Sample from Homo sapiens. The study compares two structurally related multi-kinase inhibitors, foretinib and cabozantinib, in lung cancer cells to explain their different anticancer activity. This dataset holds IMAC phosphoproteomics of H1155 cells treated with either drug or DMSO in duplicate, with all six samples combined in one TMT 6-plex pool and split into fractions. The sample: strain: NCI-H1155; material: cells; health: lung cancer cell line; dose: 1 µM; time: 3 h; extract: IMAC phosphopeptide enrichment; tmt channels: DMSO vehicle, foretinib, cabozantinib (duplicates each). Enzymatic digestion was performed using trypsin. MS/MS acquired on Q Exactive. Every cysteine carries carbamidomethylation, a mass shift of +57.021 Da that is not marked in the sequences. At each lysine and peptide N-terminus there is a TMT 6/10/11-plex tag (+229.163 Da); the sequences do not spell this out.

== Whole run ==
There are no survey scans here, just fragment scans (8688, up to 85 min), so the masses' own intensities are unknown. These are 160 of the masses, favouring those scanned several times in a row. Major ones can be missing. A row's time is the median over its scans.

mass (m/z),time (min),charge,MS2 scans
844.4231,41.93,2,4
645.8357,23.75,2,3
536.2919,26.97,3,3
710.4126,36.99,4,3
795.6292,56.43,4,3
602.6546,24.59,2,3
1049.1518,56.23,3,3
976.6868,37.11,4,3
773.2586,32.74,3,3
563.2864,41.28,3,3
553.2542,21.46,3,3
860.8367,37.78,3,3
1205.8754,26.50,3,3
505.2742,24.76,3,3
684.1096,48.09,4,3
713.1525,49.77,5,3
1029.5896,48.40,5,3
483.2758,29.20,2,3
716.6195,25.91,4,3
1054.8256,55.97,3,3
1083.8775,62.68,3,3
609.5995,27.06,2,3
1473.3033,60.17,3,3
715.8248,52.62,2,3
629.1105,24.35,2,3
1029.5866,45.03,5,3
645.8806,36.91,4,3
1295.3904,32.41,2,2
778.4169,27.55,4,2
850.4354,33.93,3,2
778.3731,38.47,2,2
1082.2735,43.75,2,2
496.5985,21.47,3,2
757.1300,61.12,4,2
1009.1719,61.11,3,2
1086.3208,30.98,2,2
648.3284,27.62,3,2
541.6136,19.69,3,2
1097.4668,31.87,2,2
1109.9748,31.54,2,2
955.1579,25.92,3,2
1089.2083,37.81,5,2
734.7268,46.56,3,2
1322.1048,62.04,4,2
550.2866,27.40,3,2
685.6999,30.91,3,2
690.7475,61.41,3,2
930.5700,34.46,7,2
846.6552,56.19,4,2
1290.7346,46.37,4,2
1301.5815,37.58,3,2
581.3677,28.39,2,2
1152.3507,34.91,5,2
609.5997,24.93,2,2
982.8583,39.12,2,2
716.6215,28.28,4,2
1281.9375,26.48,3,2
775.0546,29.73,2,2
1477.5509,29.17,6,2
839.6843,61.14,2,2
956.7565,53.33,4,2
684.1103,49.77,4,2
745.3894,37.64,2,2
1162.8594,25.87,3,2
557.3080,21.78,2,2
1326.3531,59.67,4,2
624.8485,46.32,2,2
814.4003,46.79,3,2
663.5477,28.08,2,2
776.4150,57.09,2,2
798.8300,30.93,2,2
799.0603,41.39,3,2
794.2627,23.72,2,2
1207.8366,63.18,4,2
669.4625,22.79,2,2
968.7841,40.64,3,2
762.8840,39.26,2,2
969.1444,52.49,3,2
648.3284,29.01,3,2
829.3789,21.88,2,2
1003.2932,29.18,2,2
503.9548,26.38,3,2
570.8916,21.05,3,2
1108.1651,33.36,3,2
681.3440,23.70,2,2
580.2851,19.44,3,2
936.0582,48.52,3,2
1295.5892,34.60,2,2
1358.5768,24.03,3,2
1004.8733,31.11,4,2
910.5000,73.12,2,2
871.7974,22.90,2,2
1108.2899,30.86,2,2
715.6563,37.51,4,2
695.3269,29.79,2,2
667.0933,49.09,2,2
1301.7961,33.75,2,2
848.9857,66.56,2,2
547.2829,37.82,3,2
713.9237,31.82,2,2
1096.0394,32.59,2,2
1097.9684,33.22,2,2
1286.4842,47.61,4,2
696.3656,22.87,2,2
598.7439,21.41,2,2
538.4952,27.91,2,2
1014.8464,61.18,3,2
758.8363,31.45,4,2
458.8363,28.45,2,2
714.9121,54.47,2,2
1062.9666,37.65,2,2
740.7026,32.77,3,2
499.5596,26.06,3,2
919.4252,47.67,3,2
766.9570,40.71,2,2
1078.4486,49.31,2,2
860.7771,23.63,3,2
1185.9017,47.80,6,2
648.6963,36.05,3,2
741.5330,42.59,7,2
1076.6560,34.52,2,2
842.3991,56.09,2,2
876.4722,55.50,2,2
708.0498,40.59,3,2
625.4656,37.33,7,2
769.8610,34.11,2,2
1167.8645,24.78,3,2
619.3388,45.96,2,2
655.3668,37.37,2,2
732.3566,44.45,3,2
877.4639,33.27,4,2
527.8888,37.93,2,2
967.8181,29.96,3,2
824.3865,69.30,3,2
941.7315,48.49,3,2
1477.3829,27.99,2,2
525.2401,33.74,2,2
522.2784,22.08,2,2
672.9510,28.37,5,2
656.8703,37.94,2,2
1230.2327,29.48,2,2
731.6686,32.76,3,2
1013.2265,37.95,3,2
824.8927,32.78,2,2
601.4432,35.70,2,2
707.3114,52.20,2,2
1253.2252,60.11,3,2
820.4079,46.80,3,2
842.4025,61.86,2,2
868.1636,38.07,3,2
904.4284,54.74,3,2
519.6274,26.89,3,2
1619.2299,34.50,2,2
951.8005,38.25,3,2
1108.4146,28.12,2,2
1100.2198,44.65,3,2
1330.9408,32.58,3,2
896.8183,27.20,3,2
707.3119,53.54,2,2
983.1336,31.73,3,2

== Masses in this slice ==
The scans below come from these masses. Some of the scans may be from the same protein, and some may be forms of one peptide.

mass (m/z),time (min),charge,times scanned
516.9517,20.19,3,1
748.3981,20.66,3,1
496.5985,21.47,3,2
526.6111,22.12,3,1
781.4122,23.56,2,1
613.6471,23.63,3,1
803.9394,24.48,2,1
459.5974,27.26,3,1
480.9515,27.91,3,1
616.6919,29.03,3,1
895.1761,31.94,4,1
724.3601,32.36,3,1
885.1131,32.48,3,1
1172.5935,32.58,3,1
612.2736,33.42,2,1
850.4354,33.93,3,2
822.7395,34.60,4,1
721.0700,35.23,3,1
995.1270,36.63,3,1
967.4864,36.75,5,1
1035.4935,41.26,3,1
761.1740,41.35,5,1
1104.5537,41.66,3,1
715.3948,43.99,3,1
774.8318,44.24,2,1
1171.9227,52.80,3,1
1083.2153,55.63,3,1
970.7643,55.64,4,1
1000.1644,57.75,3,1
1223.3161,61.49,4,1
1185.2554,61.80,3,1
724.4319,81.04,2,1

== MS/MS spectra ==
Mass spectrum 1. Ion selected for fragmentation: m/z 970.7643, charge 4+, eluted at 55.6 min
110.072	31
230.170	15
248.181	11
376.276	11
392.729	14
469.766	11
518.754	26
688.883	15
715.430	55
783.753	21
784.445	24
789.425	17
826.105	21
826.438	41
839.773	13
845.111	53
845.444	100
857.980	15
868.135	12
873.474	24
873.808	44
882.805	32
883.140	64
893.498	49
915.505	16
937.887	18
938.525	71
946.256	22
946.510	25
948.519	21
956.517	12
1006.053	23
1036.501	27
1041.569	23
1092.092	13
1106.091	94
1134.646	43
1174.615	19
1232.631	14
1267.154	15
Assigned peaks: 845.444 b22+++ 13C, 1106.091 b19++, 938.525 y8-H3PO4, 883.140 b23+++ 13C, 715.430 y5, 845.111 b22+++, 893.498 b15++, 1134.646 y10-H3PO4, 826.438 b21+++ 13C, 882.805 b23+++, 110.072 immonium H, 1036.501 y8, 518.754 y8++, 784.445 y6-H3PO4, 1006.053 b17++, 1041.569 b18++, 826.105 b21+++, 1174.615 b20++, 857.980 b14++, 688.883 b10++, 1267.154 b22++, 230.170 whole tag, 392.729 y6-H3PO4++, 1232.631 y10, 469.766 y8-H3PO4++, 376.276 y1
Peptide matches:
  MALLQEFASRPLGAAPQAEHQGLPVPGS[Phospho]PGGQK with an M+2 precursor (good, 90%)
From: Centrosomal protein of 170 kDa protein B (CEP170B, Q9Y4F5)

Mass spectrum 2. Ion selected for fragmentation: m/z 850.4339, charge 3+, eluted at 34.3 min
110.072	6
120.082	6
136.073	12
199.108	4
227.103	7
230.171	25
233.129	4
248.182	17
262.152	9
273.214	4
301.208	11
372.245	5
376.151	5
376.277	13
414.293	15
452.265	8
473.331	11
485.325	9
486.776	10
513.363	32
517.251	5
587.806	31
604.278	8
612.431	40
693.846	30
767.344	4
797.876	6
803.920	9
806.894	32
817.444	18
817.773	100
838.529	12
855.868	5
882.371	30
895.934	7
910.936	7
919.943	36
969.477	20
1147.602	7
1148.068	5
Assigned peaks: 817.773 precursor-H3PO4+++ 13C, 612.431 b4, 919.943 y14-H3PO4++, 806.894 y12-H3PO4++, 513.363 b3, 587.806 y8-H3PO4++, 693.846 y10-H3PO4++, 230.171 whole tag, 969.477 y15-H3PO4++, 817.444 precursor-H3PO4+++, 414.293 b2, 376.277 y1, 838.529 b6, 301.208 b1, 486.776 y6-H3PO4++, 452.265 y5++, 227.103 int PE, 199.108 int PE-CO, 273.214 a1
Peptide matches:
  ALVVPEPEPDSDS[Phospho]NQERK with an M+1 precursor (good, 90%)
  ALVVPEPEPDS[Phospho]DSNQERK with an M+1 precursor (speculative, 5%)
The peaks do not settle the modification site.
From: E3 ubiquitin-protein ligase BRE1A (RNF20, Q5VTR2)

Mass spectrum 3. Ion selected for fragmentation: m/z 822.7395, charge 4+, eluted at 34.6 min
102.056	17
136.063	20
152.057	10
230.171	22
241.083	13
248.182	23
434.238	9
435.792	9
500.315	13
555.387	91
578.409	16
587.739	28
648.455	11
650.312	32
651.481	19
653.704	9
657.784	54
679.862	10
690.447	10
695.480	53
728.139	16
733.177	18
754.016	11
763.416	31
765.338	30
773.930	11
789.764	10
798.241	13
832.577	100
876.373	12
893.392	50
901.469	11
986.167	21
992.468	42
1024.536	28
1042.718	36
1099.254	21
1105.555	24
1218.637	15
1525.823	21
Assigned peaks: 832.577 b7-H3PO4++, 893.392 y8, 992.468 y9, 1042.718 b11-H3PO4++, 650.312 y6, 763.416 y14++, 765.338 y7, 1105.555 y10, 230.171 whole tag, 1099.254 b12-H3PO4++, 1525.823 y14, 986.167 b10-H3PO4++, 651.481 b3++, 102.056 immonium E, 728.139 b11+++, 1218.637 y11, 876.373 y8-NH3, 690.447 b10+++, 434.238 y4
Peptide matches:
  KKKPPVS[Phospho]PPLLLVQDSETTGR with an M+1 precursor (good, 90%)
From: Structure-specific endonuclease subunit SLX4 (SLX4, Q8IY92)

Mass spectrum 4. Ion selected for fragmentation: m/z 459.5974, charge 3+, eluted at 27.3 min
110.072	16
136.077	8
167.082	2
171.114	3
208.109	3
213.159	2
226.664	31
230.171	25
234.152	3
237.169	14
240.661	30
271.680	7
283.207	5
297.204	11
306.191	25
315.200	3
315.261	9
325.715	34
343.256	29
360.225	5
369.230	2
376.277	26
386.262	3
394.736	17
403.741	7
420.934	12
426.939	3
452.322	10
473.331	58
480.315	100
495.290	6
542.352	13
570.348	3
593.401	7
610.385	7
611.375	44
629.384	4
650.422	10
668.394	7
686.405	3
Assigned peaks: 480.315 b2, 473.331 y2, 325.715 b4++, 240.661 b2++, 343.256 b1, 376.277 y1, 230.171 whole tag, 110.072 immonium H, 237.169 y2++, 542.352 y3-H3PO4, 297.204 b3++, 452.322 a2, 650.422 b4, 315.261 a1, 271.680 y3-H3PO4++, 403.741 b6-H3PO4++, 593.401 b3, 360.225 b5-H2O++, 629.384 y4-H3PO4, 171.114 int LG, 426.939 precursor-H3PO4+++, 686.405 y5-H3PO4, 369.230 b5++
Peptide matches:
  IHLGSS[Phospho]PK (firm, 98%)
From: Kinetochore-associated protein DSN1 homolog (DSN1, Q9H410)

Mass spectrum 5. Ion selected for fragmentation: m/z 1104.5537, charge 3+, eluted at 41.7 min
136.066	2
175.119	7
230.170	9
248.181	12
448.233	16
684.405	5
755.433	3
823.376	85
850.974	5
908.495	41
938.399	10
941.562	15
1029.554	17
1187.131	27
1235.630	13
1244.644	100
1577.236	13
Assigned peaks: 1244.644 b18++, 823.376 y6, 908.495 b12++, 1187.131 b17++, 1029.554 b14++, 448.233 y3, 941.562 b6, 1235.630 b18-H2O++, 938.399 y7, 230.170 whole tag, 175.119 y1, 850.974 b11++
Peptide matches:
  VRVLEDEEGSKDIELSDDPYDCIR with an M+1 precursor (good, 90%)
From: Exosome complex component RRP42 (EXOSC7, Q15024)

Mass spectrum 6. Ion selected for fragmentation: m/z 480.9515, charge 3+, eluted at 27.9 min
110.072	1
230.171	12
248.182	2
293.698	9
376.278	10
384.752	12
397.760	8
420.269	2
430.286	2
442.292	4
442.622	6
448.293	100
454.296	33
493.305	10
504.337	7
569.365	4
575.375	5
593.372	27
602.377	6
Assigned peaks: 448.293 precursor-H3PO4+++, 384.752 b5-H3PO4++, 230.171 whole tag, 376.278 y1, 293.698 b3++, 504.337 y2, 575.375 y3, 569.365 b3-NH3, 430.286 b2, 420.269 b6-H3PO4++
Peptide matches:
  SLRLS[Phospho]AQK (firm, 99%)
From: Targeting protein for Xklp2 (TPX2, Q9ULW0)

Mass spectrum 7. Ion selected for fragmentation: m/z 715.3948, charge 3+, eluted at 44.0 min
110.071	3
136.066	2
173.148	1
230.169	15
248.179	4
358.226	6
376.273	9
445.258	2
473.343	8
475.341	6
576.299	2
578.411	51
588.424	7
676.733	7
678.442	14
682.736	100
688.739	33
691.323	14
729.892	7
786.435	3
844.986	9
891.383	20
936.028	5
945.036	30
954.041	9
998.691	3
Assigned peaks: 682.736 precursor-H3PO4+++, 578.411 y6++, 891.383 b6-H3PO4, 230.169 whole tag, 678.442 y8-H3PO4++, 691.323 b4, 376.273 y1, 844.986 y11-H3PO4++, 473.343 y4++, 729.892 b9-H3PO4++, 588.424 y3, 475.341 y2, 358.226 b1, 786.435 b10-H3PO4++, 445.258 b2, 576.299 b3
Peptide matches:
  QSMDMS[Phospho]PIKIVK (firm, 99%)
From: ATP-dependent RNA helicase DHX8 (DHX8, Q14562)

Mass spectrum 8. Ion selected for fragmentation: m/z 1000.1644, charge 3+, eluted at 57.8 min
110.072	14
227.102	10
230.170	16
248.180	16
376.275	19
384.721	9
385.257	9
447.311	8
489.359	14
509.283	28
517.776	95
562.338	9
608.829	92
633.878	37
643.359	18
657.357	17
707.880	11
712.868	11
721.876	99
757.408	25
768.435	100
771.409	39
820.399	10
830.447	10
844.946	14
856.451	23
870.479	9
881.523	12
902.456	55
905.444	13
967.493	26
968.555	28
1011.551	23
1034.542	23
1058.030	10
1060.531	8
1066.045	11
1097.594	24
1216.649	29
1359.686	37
Assigned peaks: 768.435 y7, 721.876 b11-H3PO4++, 517.776 b7++, 608.829 b9-H3PO4++, 902.456 b14-H3PO4++, 771.409 b12-H3PO4++, 1359.686 y12, 1216.649 b9-H3PO4, 968.555 y9, 1097.594 y10, 1034.542 b7, 657.357 b10-H3PO4++, 230.170 whole tag, 844.946 b13-H3PO4++, 881.523 y8, 820.399 b12++, 227.102 int PE, 384.721 y7++, 385.257 y3
Peptide matches:
  RVTFGEDLS[Phospho]PEVFDESLPANTPLR (good, 90%)
From: Cell division cycle-associated protein 2 (CDCA2, Q69YH5)

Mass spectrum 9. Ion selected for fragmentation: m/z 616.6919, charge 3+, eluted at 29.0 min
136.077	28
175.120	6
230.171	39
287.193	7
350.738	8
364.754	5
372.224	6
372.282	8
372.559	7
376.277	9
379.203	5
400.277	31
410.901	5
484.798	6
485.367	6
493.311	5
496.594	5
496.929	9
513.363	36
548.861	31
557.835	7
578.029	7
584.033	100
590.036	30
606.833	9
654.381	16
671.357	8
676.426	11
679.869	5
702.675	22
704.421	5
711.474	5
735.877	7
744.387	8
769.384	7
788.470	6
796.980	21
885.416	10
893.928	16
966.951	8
Assigned peaks: 584.033 precursor-H3PO4+++, 230.171 whole tag, 548.861 y8++, 400.277 y5++, 654.381 b4-H3PO4, 744.387 y11-H2O++, 788.470 b11-H3PO4++, 175.120 y1, 704.421 y11-H3PO4++, 711.474 y4-NH3, 364.754 y4++
Peptide matches:
  LNQS[Phospho]PSLAPVKR (good, 90%)
From: Activity-dependent neuroprotector homeobox protein (ADNP, Q9H2P0)

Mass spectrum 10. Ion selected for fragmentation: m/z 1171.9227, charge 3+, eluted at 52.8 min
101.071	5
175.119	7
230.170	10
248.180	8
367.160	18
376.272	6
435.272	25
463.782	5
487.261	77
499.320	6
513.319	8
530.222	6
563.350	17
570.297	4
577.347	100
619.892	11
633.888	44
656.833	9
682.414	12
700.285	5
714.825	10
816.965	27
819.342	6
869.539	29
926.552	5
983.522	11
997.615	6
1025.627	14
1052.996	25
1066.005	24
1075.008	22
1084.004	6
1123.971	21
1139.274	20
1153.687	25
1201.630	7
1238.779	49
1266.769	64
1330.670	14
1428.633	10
Assigned peaks: 577.347 b9++, 487.261 y5, 1266.769 b10, 1238.779 a10, 633.888 b10++, 869.539 b6, 816.965 b14++, 435.272 b6++, 1153.687 b9, 1075.008 y22-H3PO4++, 367.160 int PPGD, 1330.670 y14-H3PO4, 1025.627 b8, 682.414 b11++, 983.522 b17-H2O++, 230.170 whole tag, 714.825 y14++, 513.319 b8++, 175.119 y1, 530.222 int PPGDY, 463.782 b7++, 926.552 b7, 101.071 immonium Q, 570.297 y6-H3PO4
Peptide matches:
  RVVLGDGVQLPPGDYSTTPGGTLFSTT[Phospho]PGGTR with an M+1 precursor (fair, 80%)
  RVVLGDGVQLPPGDYSTTPGGTLFS[Phospho]TTPGGTR with an M+1 precursor (speculative, 5%)
  other (speculative, 15%)
The peaks do not settle the modification site.
From: Eukaryotic translation initiation factor 4E-binding protein 1 (EIF4EBP1, Q13541)

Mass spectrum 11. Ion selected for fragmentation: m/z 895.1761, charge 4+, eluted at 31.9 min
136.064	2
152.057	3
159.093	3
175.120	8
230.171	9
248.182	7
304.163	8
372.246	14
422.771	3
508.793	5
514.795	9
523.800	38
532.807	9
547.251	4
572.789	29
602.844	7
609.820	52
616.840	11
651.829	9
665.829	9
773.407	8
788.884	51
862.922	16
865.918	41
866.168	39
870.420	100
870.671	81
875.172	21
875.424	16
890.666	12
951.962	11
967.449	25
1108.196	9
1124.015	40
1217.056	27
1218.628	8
Assigned peaks: 870.420 precursor-H3PO4++++, 870.671 precursor-H3PO4++++ 13C, 609.820 y8++, 788.884 y11++, 1124.015 y17++, 523.800 b6-H3PO4++, 572.789 b6++, 1217.056 y18++, 967.449 y14++, 372.246 b3-H3PO4++, 890.666 precursor-NH3++++, 951.962 b13-H3PO4++, 616.840 b7-H3PO4++, 230.171 whole tag, 665.829 b7++, 773.407 b10-H3PO4++, 175.120 y1, 1218.628 y8, 304.163 y2, 547.251 y4, 422.771 b4-H3PO4++, 159.093 immonium W
Peptide matches:
  KSS[Phospho]TSDWPTDNQDGWDGKQENEER with an M+1 precursor (tentative, 45%)
  KS[Phospho]STSDWPTDNQDGWDGKQENEER with an M+1 precursor (speculative, 35%)
  other (speculative, 20%)
The peaks do not settle the modification site.
From: Histone acetyltransferase KAT6A (KAT6A, Q92794)

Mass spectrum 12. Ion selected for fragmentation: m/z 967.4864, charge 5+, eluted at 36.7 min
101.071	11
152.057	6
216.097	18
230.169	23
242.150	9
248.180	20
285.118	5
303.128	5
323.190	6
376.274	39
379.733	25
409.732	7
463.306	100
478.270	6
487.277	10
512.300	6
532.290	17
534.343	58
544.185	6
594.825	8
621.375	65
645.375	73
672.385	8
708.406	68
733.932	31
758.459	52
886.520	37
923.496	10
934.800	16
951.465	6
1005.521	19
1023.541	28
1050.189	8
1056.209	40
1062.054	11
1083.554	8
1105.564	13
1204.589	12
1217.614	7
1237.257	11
Assigned peaks: 463.306 y2, 645.375 b5, 708.406 y5, 621.375 y4, 534.343 y3, 758.459 b6, 376.274 y1, 886.520 b7, 230.169 whole tag, 216.097 int QS, 532.290 b4, 101.071 immonium Q, 923.496 y7, 242.150 int LQ, 409.732 y6-H2O++, 544.185 int PDSED, 303.128 int SQS, 285.118 int SQS-H2O
Peptide matches:
  SGSALLQSQSSTEDPKDEPAELKPDSEDLS[Phospho]SQSSASK with an M+1 precursor (speculative, 30%)
  SGSALLQSQSSTEDPKDEPAELKPDS[Phospho]EDLSSQSSASK with an M+1 precursor (speculative, 15%)
  SGSALLQSQSS[Phospho]TEDPKDEPAELKPDSEDLSSQSSASK with an M+1 precursor (speculative, 15%)
  SGSALLQSQS[Phospho]STEDPKDEPAELKPDSEDLSSQSSASK with an M+1 precursor (speculative, 10%)
  other (speculative, 30%)
The peaks do not settle the modification site.
From: E3 ubiquitin-protein ligase BRE1A (RNF20, Q5VTR2), if the peptide is right

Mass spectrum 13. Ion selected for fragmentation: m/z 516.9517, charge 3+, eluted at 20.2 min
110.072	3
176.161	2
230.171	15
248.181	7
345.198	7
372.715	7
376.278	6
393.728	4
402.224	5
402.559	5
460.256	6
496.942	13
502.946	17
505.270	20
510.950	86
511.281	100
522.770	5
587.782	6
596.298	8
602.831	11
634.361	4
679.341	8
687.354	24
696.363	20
Assigned peaks: 511.281 precursor-NH3+++, 510.950 precursor-H2O+++, 230.171 whole tag, 602.831 y7++, 345.198 b1, 460.256 y5++, 376.278 y1, 522.770 b6++, 402.559 y7+++ 13C, 402.224 y7+++, 393.728 b4++, 634.361 y3
Peptide matches:
  DREREEEK (firm, 99%)
From: Protein Red (IK, Q13123)

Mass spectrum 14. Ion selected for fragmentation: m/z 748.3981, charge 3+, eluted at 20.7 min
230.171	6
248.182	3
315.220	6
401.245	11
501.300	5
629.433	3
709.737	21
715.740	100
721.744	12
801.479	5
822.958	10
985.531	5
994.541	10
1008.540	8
Assigned peaks: 715.740 precursor-H3PO4+++, 401.245 y5++, 822.958 y12-H3PO4++, 230.171 whole tag, 315.220 y3++, 501.300 b2, 801.479 y5, 629.433 y3
Peptide matches:
  RDSS[Phospho]GGTKDGDRPK (speculative, 25%)
  RDS[Phospho]SGGTKDGDRPK (speculative, 25%)
  RDSSGGT[Phospho]KDGDRPK (speculative, 10%)
  other (tentative, 40%)
The peaks do not settle the modification site.
From: 5'-AMP-activated protein kinase subunit beta-1 (PRKAB1, Q9Y478), if the peptide is right

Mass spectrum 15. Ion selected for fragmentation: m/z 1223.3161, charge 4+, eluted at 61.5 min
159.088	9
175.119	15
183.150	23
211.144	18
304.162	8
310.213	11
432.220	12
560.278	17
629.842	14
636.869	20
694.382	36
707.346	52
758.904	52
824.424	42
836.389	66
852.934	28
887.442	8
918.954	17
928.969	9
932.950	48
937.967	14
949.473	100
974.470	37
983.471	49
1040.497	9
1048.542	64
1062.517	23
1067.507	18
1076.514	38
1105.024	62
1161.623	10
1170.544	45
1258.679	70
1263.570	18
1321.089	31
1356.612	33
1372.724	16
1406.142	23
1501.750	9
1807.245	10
Assigned peaks: 949.473 y7, 1258.679 y10, 836.389 y6, 1048.542 y8, 1105.024 b16++, 758.904 b10++, 707.346 y5, 983.471 b14++, 932.950 b13++, 824.424 b11++, 1076.514 b15++, 974.470 b14-H2O++, 694.382 b9++, 852.934 b12++, 183.150 int PI-CO, 636.869 b8++, 211.144 int PI, 1067.507 b15-H2O++, 560.278 y4, 1372.724 y11, 175.119 y1, 629.842 y10++, 432.220 y3, 310.213 int PIV, 1161.623 y9, 304.162 y2
Peptide matches:
  KINAGSQDDEMGCTWGM[Oxidation]GEDAVEDDAEENPIVLEFQQER with an M+3 precursor (firm, 98%)
From: Kanadaptin (SLC4A1AP, Q9BWU0)

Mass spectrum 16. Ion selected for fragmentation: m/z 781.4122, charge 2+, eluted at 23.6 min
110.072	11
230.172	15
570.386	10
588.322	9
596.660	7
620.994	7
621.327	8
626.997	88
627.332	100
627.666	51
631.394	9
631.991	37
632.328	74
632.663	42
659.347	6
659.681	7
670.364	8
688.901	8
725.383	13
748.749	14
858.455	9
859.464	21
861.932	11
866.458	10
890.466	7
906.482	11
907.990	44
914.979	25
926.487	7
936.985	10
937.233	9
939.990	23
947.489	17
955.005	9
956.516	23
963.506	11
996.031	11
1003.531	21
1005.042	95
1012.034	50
Assigned peaks: 632.328 b4, 859.464 b6, 230.172 whole tag
Peptide matches:
  SPMSARLASPCR (tentative, 40%)
  other (tentative, 60%)
From: Zinc finger protein 786 (ZNF786, Q8N393), if the peptide is right

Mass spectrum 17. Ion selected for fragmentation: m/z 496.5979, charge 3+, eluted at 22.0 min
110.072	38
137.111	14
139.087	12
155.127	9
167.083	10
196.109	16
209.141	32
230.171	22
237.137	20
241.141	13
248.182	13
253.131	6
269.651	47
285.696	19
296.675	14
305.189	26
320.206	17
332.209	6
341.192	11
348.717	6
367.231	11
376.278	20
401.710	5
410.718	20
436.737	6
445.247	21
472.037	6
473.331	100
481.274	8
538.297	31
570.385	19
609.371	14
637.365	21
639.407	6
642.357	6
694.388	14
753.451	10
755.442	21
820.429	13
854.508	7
Assigned peaks: 473.331 y2, 269.651 b3++, 110.072 immonium H, 538.297 b3, 230.171 whole tag, 637.365 b4, 410.718 b7-H3PO4++, 376.278 y1, 570.385 y3, 285.696 y3++, 320.206 y4-H3PO4++, 694.388 b5, 609.371 a4, 820.429 b7-H3PO4, 241.141 b2++, 367.231 b1, 753.451 y6-H3PO4, 481.274 b2, 639.407 y4-H3PO4, 348.717 y5-H3PO4++
Peptide matches:
  HNGVGGS[Phospho]PPK (firm, 99%)
From: Paired amphipathic helix protein Sin3a (SIN3A, Q96ST3)

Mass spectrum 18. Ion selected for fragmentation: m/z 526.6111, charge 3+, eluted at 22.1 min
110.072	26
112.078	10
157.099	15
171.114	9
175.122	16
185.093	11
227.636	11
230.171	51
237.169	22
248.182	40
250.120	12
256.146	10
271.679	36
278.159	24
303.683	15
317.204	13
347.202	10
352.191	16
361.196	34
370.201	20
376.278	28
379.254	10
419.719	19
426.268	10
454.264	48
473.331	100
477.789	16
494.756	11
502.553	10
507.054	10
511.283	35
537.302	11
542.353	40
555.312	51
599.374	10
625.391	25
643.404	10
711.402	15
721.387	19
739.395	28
Assigned peaks: 473.331 y2, 555.312 b3, 230.171 whole tag, 454.264 b2, 542.353 y3-H3PO4, 271.679 y3-H3PO4++, 361.196 b5-H2O++, 739.395 b5, 376.278 y1, 110.072 immonium H, 278.159 b3++, 237.169 y2++, 370.201 b5++, 721.387 b5-H2O, 419.719 y5++, 157.099 int PS-CO, 711.402 a5, 317.204 b1, 537.302 b3-H2O, 185.093 int PS, 227.636 b2++, 426.268 a2, 643.404 y4-H3PO4
Peptide matches:
  SHTPSPTS[Phospho]PK with an M+1 precursor (good, 95%)
From: Adenylyl cyclase-associated protein 2 (CAP2, P40123)

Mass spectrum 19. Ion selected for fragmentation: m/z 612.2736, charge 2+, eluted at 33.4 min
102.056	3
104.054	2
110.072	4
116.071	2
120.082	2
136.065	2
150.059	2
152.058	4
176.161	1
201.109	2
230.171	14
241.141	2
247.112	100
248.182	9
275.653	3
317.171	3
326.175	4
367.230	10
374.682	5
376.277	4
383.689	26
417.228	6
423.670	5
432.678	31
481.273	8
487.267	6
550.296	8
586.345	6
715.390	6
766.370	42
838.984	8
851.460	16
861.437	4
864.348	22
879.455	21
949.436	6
Assigned peaks: 247.112 y2, 766.370 b5-H3PO4, 432.678 b5++, 383.689 b5-H3PO4++, 864.348 b5, 879.455 b6-H3PO4, 230.171 whole tag, 367.230 b1, 550.296 b3-H3PO4, 481.273 b2, 423.670 b5-H2O++, 326.175 b4-H3PO4++, 110.072 immonium H, 104.054 immonium M, 150.059 y1
Peptide matches:
  HNS[Phospho]TDLPM (good, 95%)
From: Fibroblast growth factor receptor substrate 2 (FRS2, Q8WU20)

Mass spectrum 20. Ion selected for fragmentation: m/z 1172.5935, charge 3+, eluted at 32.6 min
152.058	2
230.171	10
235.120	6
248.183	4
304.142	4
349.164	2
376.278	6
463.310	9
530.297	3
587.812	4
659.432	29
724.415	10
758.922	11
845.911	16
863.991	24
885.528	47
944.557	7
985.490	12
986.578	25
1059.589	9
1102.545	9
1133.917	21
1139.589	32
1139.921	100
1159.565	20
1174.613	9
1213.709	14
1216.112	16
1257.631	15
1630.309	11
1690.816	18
Assigned peaks: 885.528 y6, 659.432 y4, 986.578 y7, 863.991 y14-H3PO4++, 1159.565 b16-H3PO4++, 1690.816 b10, 845.911 b10++, 1216.112 b17-H3PO4++, 1213.709 y9, 985.490 b13-H3PO4++, 758.922 y12-H3PO4++, 724.415 y11++, 230.171 whole tag, 1059.589 b5, 1174.613 b6, 1102.545 b15-H3PO4++, 463.310 y2, 944.557 b4, 376.278 y1, 235.120 int PH, 587.812 b6++, 530.297 b5++, 349.164 int PHN
Peptide matches:
  NKQDDDLNCEPLS[Phospho]PHNITPEPVSK with an M+1 precursor (firm, 99%)
From: Activating transcription factor 7-interacting protein 1 (ATF7IP, Q6VMQ6)

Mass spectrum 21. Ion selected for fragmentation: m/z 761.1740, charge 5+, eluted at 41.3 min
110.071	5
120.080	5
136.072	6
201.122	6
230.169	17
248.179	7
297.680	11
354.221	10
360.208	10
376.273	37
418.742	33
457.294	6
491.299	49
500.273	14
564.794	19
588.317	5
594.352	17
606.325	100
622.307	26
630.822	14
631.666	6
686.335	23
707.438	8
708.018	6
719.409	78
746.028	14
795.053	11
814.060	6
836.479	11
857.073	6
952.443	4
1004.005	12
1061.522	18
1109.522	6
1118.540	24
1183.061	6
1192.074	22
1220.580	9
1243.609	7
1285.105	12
Assigned peaks: 606.325 y3, 719.409 y4, 491.299 y2, 376.273 y1, 418.742 b5++, 622.307 b8++, 1118.540 b14++, 686.335 b9++, 1192.074 b15++, 564.794 b7++, 1061.522 b13++, 230.169 whole tag, 594.352 b3, 746.028 b14+++, 500.273 b6++, 1004.005 b12++, 1285.105 b17++, 795.053 b15+++, 836.479 b5, 297.680 b3++, 360.208 y4++, 354.221 b4++, 1220.580 b16++, 707.438 b4, 1243.609 b8, 708.018 b13+++, 814.060 b16+++, 1183.061 b15-H2O++, 457.294 b2, 857.073 b17+++, 120.080 immonium F, 588.317 y3-H2O, 110.071 immonium H, 952.443 b20+++
Peptide matches:
  INHLEYEDQYKDDNFGEGNDGGILDDK with an M+1 precursor (fair, 70%)
  INHLEYEDQYKDDNFGEGN[Deamidated]DGGILDDK (speculative, 30%)
Deamidation and a 13C precursor both add about 1 Da.
From: Double-strand-break repair protein rad21 homolog (RAD21, O60216)

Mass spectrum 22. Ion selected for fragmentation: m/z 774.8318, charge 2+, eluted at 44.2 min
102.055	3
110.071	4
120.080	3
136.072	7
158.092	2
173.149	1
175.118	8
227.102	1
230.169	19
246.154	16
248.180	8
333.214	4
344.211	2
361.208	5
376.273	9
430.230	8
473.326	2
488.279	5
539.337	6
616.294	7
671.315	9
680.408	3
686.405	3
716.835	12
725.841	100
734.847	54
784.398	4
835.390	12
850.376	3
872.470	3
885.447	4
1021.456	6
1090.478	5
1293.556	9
Assigned peaks: 725.841 precursor-H3PO4++, 230.169 whole tag, 246.154 y2, 835.390 y7, 175.118 y1, 430.230 b2-H3PO4, 616.294 b4-H3PO4, 1021.456 y9, 1090.478 y10-H3PO4, 488.279 y4, 361.208 b1, 333.214 a1, 102.055 immonium E, 158.092 y1-NH3
Peptide matches:
  MS[Phospho]ADMSEIEAR (firm, 99%)
From: Mitogen-activated protein kinase kinase kinase 7 (MAP3K7, O43318)

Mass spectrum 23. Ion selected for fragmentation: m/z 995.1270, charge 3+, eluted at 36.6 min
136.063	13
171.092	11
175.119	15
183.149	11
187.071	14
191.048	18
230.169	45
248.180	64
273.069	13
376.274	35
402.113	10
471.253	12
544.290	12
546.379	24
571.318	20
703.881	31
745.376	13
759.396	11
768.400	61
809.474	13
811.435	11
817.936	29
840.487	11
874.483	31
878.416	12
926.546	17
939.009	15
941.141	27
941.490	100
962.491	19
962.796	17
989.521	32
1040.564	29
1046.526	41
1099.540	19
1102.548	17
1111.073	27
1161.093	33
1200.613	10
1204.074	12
Assigned peaks: 230.169 whole tag, 376.274 y1, 546.379 y3, 878.416 b6, 811.435 y12++
Peptide matches:
  SSLSNCNS[Phospho]DSEQENISM[Oxidation]VEGLK with an M+1 precursor (speculative, 10%)
  SSLSNCNSDSEQENIS[Phospho]M[Oxidation]VEGLK with an M+1 precursor (speculative, 10%)
  SSLSNCNSDS[Phospho]EQENISM[Oxidation]VEGLK with an M+1 precursor (speculative, 5%)
  other (fair, 75%)
The peaks do not settle the modification site.
From: SHC SH2 domain-binding protein 1 (SHCBP1, Q8NEM2), if the peptide is right

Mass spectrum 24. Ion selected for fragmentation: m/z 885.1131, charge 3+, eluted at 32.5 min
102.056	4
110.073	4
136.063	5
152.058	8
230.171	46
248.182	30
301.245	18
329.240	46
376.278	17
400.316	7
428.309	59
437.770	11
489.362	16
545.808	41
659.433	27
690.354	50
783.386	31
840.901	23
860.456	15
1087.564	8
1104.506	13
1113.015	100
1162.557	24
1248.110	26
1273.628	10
Assigned peaks: 1113.015 y18++, 428.309 b2, 690.354 y10++, 329.240 b1, 230.171 whole tag, 545.808 y7++, 783.386 y12++, 1162.557 y19++, 840.901 y13++, 301.245 a1, 376.278 y1, 489.362 y2, 1104.506 y18-NH3++, 437.770 y5++, 1273.628 b10, 1087.564 b8, 400.316 a2, 102.056 immonium E
Peptide matches:
  VVPGQFDDADSSDSENRDLK with an M+1 precursor (good, 90%)
From: Serine/threonine-protein kinase RIO1 (RIOK1, Q9BRS2)

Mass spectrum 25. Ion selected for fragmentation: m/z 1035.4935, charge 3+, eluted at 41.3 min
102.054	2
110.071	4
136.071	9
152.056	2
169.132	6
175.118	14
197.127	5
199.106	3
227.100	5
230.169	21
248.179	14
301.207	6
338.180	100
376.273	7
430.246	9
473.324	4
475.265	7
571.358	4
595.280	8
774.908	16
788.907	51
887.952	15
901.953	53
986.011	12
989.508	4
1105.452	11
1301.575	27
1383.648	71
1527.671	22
Assigned peaks: 338.180 y2, 1383.648 b24++, 901.953 b15++, 788.907 b13++, 1301.575 y11, 1527.671 y13, 230.169 whole tag, 175.118 y1, 1105.452 y9, 430.246 b2, 595.280 y5, 475.265 b6++, 169.132 int PV-CO, 301.207 b1, 197.127 int PV, 227.100 int EP, 199.106 int EP-CO, 102.054 immonium E
Peptide matches:
  AELSYRGPVSGTEPEPVYSMEAADYR with an M+1 precursor (good, 90%)
From: Src substrate cortactin (CTTN, Q14247)

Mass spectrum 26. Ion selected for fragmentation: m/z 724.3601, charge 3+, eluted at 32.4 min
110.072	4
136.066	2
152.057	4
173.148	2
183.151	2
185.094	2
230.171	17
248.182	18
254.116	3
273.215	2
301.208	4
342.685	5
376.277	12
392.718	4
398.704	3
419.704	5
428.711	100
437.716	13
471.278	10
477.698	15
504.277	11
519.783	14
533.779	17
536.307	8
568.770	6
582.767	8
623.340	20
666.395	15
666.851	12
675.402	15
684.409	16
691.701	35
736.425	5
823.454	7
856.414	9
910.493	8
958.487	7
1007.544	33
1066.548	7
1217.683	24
Assigned peaks: 428.711 b6-H3PO4++, 691.701 precursor-H3PO4+++, 1007.544 y7, 1217.683 y9, 623.340 y3, 230.171 whole tag, 533.779 b8-H3PO4++, 477.698 b6++, 666.851 y10++, 376.277 y1, 504.277 y7++, 856.414 b6-H3PO4, 910.493 y6, 536.307 y2, 582.767 b8++, 823.454 y5, 1066.548 b8-H3PO4, 736.425 y4, 342.685 b4-H3PO4++, 185.094 int PS
Peptide matches:
  NS[Phospho]RDGDPLPSSLSCK (firm, 99%)
From: Diphosphomevalonate decarboxylase (MVD, P53602)

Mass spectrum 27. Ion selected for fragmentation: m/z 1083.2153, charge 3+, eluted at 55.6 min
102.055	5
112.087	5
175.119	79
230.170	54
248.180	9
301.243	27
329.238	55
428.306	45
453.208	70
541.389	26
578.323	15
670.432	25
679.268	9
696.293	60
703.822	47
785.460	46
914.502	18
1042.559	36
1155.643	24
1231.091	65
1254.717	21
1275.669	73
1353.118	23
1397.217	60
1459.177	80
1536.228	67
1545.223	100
Assigned peaks: 175.119 y1, 1275.669 b21++, 453.208 y3, 1231.091 y21++, 696.293 y5, 1397.217 b23++, 329.238 b1, 230.170 whole tag, 703.822 y11++, 785.460 b5, 428.306 b2, 1042.559 b7, 301.243 a1, 541.389 b3, 670.432 b4, 1155.643 b8, 1353.118 y23++, 1254.717 b9, 914.502 b6, 679.268 y5-NH3, 112.087 immonium R-NH3, 102.055 immonium E
Peptide matches:
  VVIEDEQLVLGASQEPVGRWDQDYDR with an M+2 precursor (firm, 99%)
From: Twinfilin-2 (TWF2, Q6IBS0)

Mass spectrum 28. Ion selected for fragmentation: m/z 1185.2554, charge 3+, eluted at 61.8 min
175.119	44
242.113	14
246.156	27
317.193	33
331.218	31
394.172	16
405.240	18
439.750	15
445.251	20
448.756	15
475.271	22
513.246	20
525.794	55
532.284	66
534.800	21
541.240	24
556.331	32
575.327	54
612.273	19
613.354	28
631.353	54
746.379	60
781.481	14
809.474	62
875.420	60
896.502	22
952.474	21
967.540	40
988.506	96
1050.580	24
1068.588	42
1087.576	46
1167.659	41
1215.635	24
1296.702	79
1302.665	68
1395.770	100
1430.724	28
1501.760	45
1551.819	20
Assigned peaks: 1395.770 b12, 988.506 y9, 1296.702 b11, 1302.665 y12, 532.284 y5, 809.474 b6, 746.379 y7, 875.420 y8, 631.353 y6, 1087.576 y10, 1501.760 y14, 175.119 y1, 1068.588 b9, 1167.659 b10, 967.540 b8, 317.193 y3, 556.331 b3, 331.218 b1, 1430.724 y13, 613.354 b4, 246.156 y2, 1215.635 y11, 1050.580 b9-H2O, 896.502 b7, 952.474 y18++, 1551.819 b14-H3PO4, 445.251 y4, 781.481 a6
Peptide matches:
  TPQGPVSATVEVSS[Phospho]PTGFAQSQVLEDVSQAAR with an M+1 precursor (good, 85%)
  TPQGPVSATVEVS[Phospho]SPTGFAQSQVLEDVSQAAR with an M+1 precursor (speculative, 10%)
The peaks do not settle the modification site.
From: Synemin (SYNM, O15061)

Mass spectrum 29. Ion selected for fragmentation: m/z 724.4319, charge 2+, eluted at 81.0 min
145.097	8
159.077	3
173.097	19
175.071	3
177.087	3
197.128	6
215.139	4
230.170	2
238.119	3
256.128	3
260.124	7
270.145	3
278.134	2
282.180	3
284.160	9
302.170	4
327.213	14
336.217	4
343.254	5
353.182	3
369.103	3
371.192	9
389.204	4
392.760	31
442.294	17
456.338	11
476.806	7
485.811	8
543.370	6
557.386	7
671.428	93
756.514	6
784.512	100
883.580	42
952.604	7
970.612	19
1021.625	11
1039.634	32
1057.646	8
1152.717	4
Assigned peaks: 784.512 b5, 671.428 b4, 883.580 b6, 1039.634 b8-H2O, 970.612 b7, 456.338 b2, 284.160 int SIT-H2O, 1057.646 b8, 952.604 b7-H2O, 260.124 y3-H2O, 543.370 b3, 756.514 a5, 197.128 int IT-H2O, 343.254 b1, 1152.717 b9-H2O, 215.139 int IT, 302.170 int SIT, 389.204 int SSIT, 159.077 y2-H2O, 177.087 y2, 175.071 int SS, 278.134 y3, 230.170 whole tag
Peptide matches:
  LISQIVSSITAS (firm, 99%)
From: Tubulin alpha-1B chain (TUBA1B, P68363) (or a close relative)

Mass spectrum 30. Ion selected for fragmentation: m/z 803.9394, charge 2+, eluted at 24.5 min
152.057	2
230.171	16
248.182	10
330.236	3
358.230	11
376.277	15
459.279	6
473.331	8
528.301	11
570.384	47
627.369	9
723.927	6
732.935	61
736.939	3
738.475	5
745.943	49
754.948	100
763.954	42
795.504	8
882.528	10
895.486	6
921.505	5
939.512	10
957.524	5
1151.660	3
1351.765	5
Assigned peaks: 754.948 precursor-H3PO4++, 570.384 y3, 230.171 whole tag, 376.277 y1, 358.230 b1, 528.301 b3-H3PO4, 939.512 b8-H3PO4, 882.528 y7, 627.369 b4-H3PO4, 473.331 y2, 795.504 y6, 459.279 b2, 738.475 y5, 1151.660 y10-H3PO4, 330.236 a1
Peptide matches:
  QTS[Phospho]VSGPAPPK (good, 95%)
From: Synapsin-1 (SYN1, P17600)

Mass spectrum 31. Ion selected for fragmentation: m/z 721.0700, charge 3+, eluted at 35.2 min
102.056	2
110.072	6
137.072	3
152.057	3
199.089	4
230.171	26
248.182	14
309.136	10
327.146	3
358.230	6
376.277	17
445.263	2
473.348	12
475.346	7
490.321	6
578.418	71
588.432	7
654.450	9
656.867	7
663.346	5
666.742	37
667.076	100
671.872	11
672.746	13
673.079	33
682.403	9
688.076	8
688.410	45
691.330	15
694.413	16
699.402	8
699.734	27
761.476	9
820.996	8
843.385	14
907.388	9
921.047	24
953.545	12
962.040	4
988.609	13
Assigned peaks: 578.418 y6++, 688.410 precursor-H3PO4+++ 13C, 699.734 precursor-CH4SO+++ 13C, 230.171 whole tag, 376.277 y1, 691.330 b4, 473.348 y4++, 907.388 b6-H3PO4, 699.402 precursor-CH4SO+++, 688.076 precursor-H3PO4+++, 475.346 y2, 588.432 y3, 358.230 b1, 445.263 b2
Peptide matches:
  QSMDM[Oxidation]S[Phospho]PIKIVK with an M+1 precursor (good, 90%)
From: ATP-dependent RNA helicase DHX8 (DHX8, Q14562)

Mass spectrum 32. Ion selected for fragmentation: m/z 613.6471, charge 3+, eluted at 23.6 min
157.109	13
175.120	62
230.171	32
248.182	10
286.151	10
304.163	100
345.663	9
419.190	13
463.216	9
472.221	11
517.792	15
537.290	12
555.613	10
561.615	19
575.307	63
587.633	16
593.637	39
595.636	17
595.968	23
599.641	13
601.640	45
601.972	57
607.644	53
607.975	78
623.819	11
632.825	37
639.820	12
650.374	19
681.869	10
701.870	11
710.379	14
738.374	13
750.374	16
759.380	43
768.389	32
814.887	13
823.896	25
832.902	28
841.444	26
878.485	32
Assigned peaks: 304.163 y2, 607.975 precursor-NH3+++, 575.307 b8++, 175.120 y1, 607.644 precursor-H2O+++, 759.380 b11-H2O++, 632.825 b9++, 230.171 whole tag, 768.389 b11++, 878.485 b6, 650.374 b4, 419.190 y3, 157.109 y1-H2O, 537.290 b3, 472.221 y7-H2O++, 701.870 b10-H2O++, 623.819 b9-H2O++, 286.151 y2-H2O, 345.663 y5++
Peptide matches:
  YGSIIDRDDRDER (firm, 99%)
From: RNA-binding protein 5 (RBM5, P52756)

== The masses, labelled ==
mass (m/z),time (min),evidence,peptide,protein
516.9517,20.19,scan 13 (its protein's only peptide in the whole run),DREREEEK,IK (rests on one peptide)
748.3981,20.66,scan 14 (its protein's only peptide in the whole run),RDSS[Phospho]GGTKDGDRPK (only a guess),"PRKAB1, if the peptide is right (rests on one peptide)"
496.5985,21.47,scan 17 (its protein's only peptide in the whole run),HNGVGGS[Phospho]PPK,SIN3A (rests on one peptide)
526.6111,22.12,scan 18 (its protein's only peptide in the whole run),SHTPSPTS[Phospho]PK with an M+1 precursor,CAP2 (rests on one peptide)
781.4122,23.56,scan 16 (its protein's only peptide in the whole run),SPMSARLASPCR (only a guess),"ZNF786, if the peptide is right (rests on one peptide)"
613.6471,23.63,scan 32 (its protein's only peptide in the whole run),YGSIIDRDDRDER,RBM5 (rests on one peptide)
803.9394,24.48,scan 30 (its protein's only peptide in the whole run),QTS[Phospho]VSGPAPPK,SYN1 (rests on one peptide)
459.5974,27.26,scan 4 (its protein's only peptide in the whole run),IHLGSS[Phospho]PK,DSN1 (rests on one peptide)
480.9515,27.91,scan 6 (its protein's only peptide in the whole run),SLRLS[Phospho]AQK,TPX2 (rests on one peptide)
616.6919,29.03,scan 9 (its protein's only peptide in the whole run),LNQS[Phospho]PSLAPVKR,ADNP (rests on one peptide)
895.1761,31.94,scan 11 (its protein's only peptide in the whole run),KSS[Phospho]TSDWPTDNQDGWDGKQENEER with an M+1 precursor (site uncertain),KAT6A (rests on one peptide)
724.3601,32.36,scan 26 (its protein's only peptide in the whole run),NS[Phospho]RDGDPLPSSLSCK,MVD (rests on one peptide)
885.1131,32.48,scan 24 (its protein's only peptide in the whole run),VVPGQFDDADSSDSENRDLK with an M+1 precursor,RIOK1 (rests on one peptide)
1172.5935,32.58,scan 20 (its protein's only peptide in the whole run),NKQDDDLNCEPLS[Phospho]PHNITPEPVSK with an M+1 precursor,ATF7IP (rests on one peptide)
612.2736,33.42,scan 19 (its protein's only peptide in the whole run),HNS[Phospho]TDLPM,FRS2 (rests on one peptide)
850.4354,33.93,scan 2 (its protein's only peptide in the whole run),ALVVPEPEPDSDS[Phospho]NQERK with an M+1 precursor (site uncertain),RNF20 (rests on one peptide)
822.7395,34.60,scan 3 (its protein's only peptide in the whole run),KKKPPVS[Phospho]PPLLLVQDSETTGR with an M+1 precursor,SLX4 (rests on one peptide)
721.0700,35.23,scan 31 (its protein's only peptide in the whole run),QSMDM[Oxidation]S[Phospho]PIKIVK with an M+1 precursor,DHX8 (rests on one peptide)
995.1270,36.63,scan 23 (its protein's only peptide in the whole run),SSLSNCNS[Phospho]DSEQENISM[Oxidation]VEGLK with an M+1 precursor (only a guess),"SHCBP1, if the peptide is right (rests on one peptide)"
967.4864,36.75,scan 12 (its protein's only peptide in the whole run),SGSALLQSQSSTEDPKDEPAELKPDSEDLS[Phospho]SQSSASK with an M+1 precursor (only a guess),"RNF20, if the peptide is right (rests on one peptide)"
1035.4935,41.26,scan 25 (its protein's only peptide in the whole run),AELSYRGPVSGTEPEPVYSMEAADYR with an M+1 precursor,CTTN (rests on one peptide)
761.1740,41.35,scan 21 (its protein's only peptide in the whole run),INHLEYEDQYKDDNFGEGNDGGILDDK with an M+1 precursor (uncertain),RAD21 (rests on one peptide)
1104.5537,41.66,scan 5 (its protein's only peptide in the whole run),VRVLEDEEGSKDIELSDDPYDCIR with an M+1 precursor,EXOSC7 (rests on one peptide)
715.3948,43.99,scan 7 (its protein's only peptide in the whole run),QSMDMS[Phospho]PIKIVK,DHX8 (rests on one peptide)
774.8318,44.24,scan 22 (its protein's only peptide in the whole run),MS[Phospho]ADMSEIEAR,MAP3K7 (rests on one peptide)
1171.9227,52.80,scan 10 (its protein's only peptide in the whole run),RVVLGDGVQLPPGDYSTTPGGTLFSTT[Phospho]PGGTR with an M+1 precursor (site uncertain),EIF4EBP1 (rests on one peptide)
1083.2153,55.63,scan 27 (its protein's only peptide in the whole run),VVIEDEQLVLGASQEPVGRWDQDYDR with an M+2 precursor,TWF2 (rests on one peptide)
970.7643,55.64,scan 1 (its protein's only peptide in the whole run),MALLQEFASRPLGAAPQAEHQGLPVPGS[Phospho]PGGQK with an M+2 precursor,CEP170B (rests on one peptide)
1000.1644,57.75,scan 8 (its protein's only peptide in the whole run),RVTFGEDLS[Phospho]PEVFDESLPANTPLR,CDCA2 (rests on one peptide)
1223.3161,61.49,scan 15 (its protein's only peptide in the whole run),KINAGSQDDEMGCTWGM[Oxidation]GEDAVEDDAEENPIVLEFQQER with an M+3 precursor,SLC4A1AP (rests on one peptide)
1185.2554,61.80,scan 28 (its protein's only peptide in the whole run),TPQGPVSATVEVSS[Phospho]PTGFAQSQVLEDVSQAAR with an M+1 precursor (site uncertain),SYNM (rests on one peptide)
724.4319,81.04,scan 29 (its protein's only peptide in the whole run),LISQIVSSITAS,TUBA1B (or a close relative) (rests on one peptide)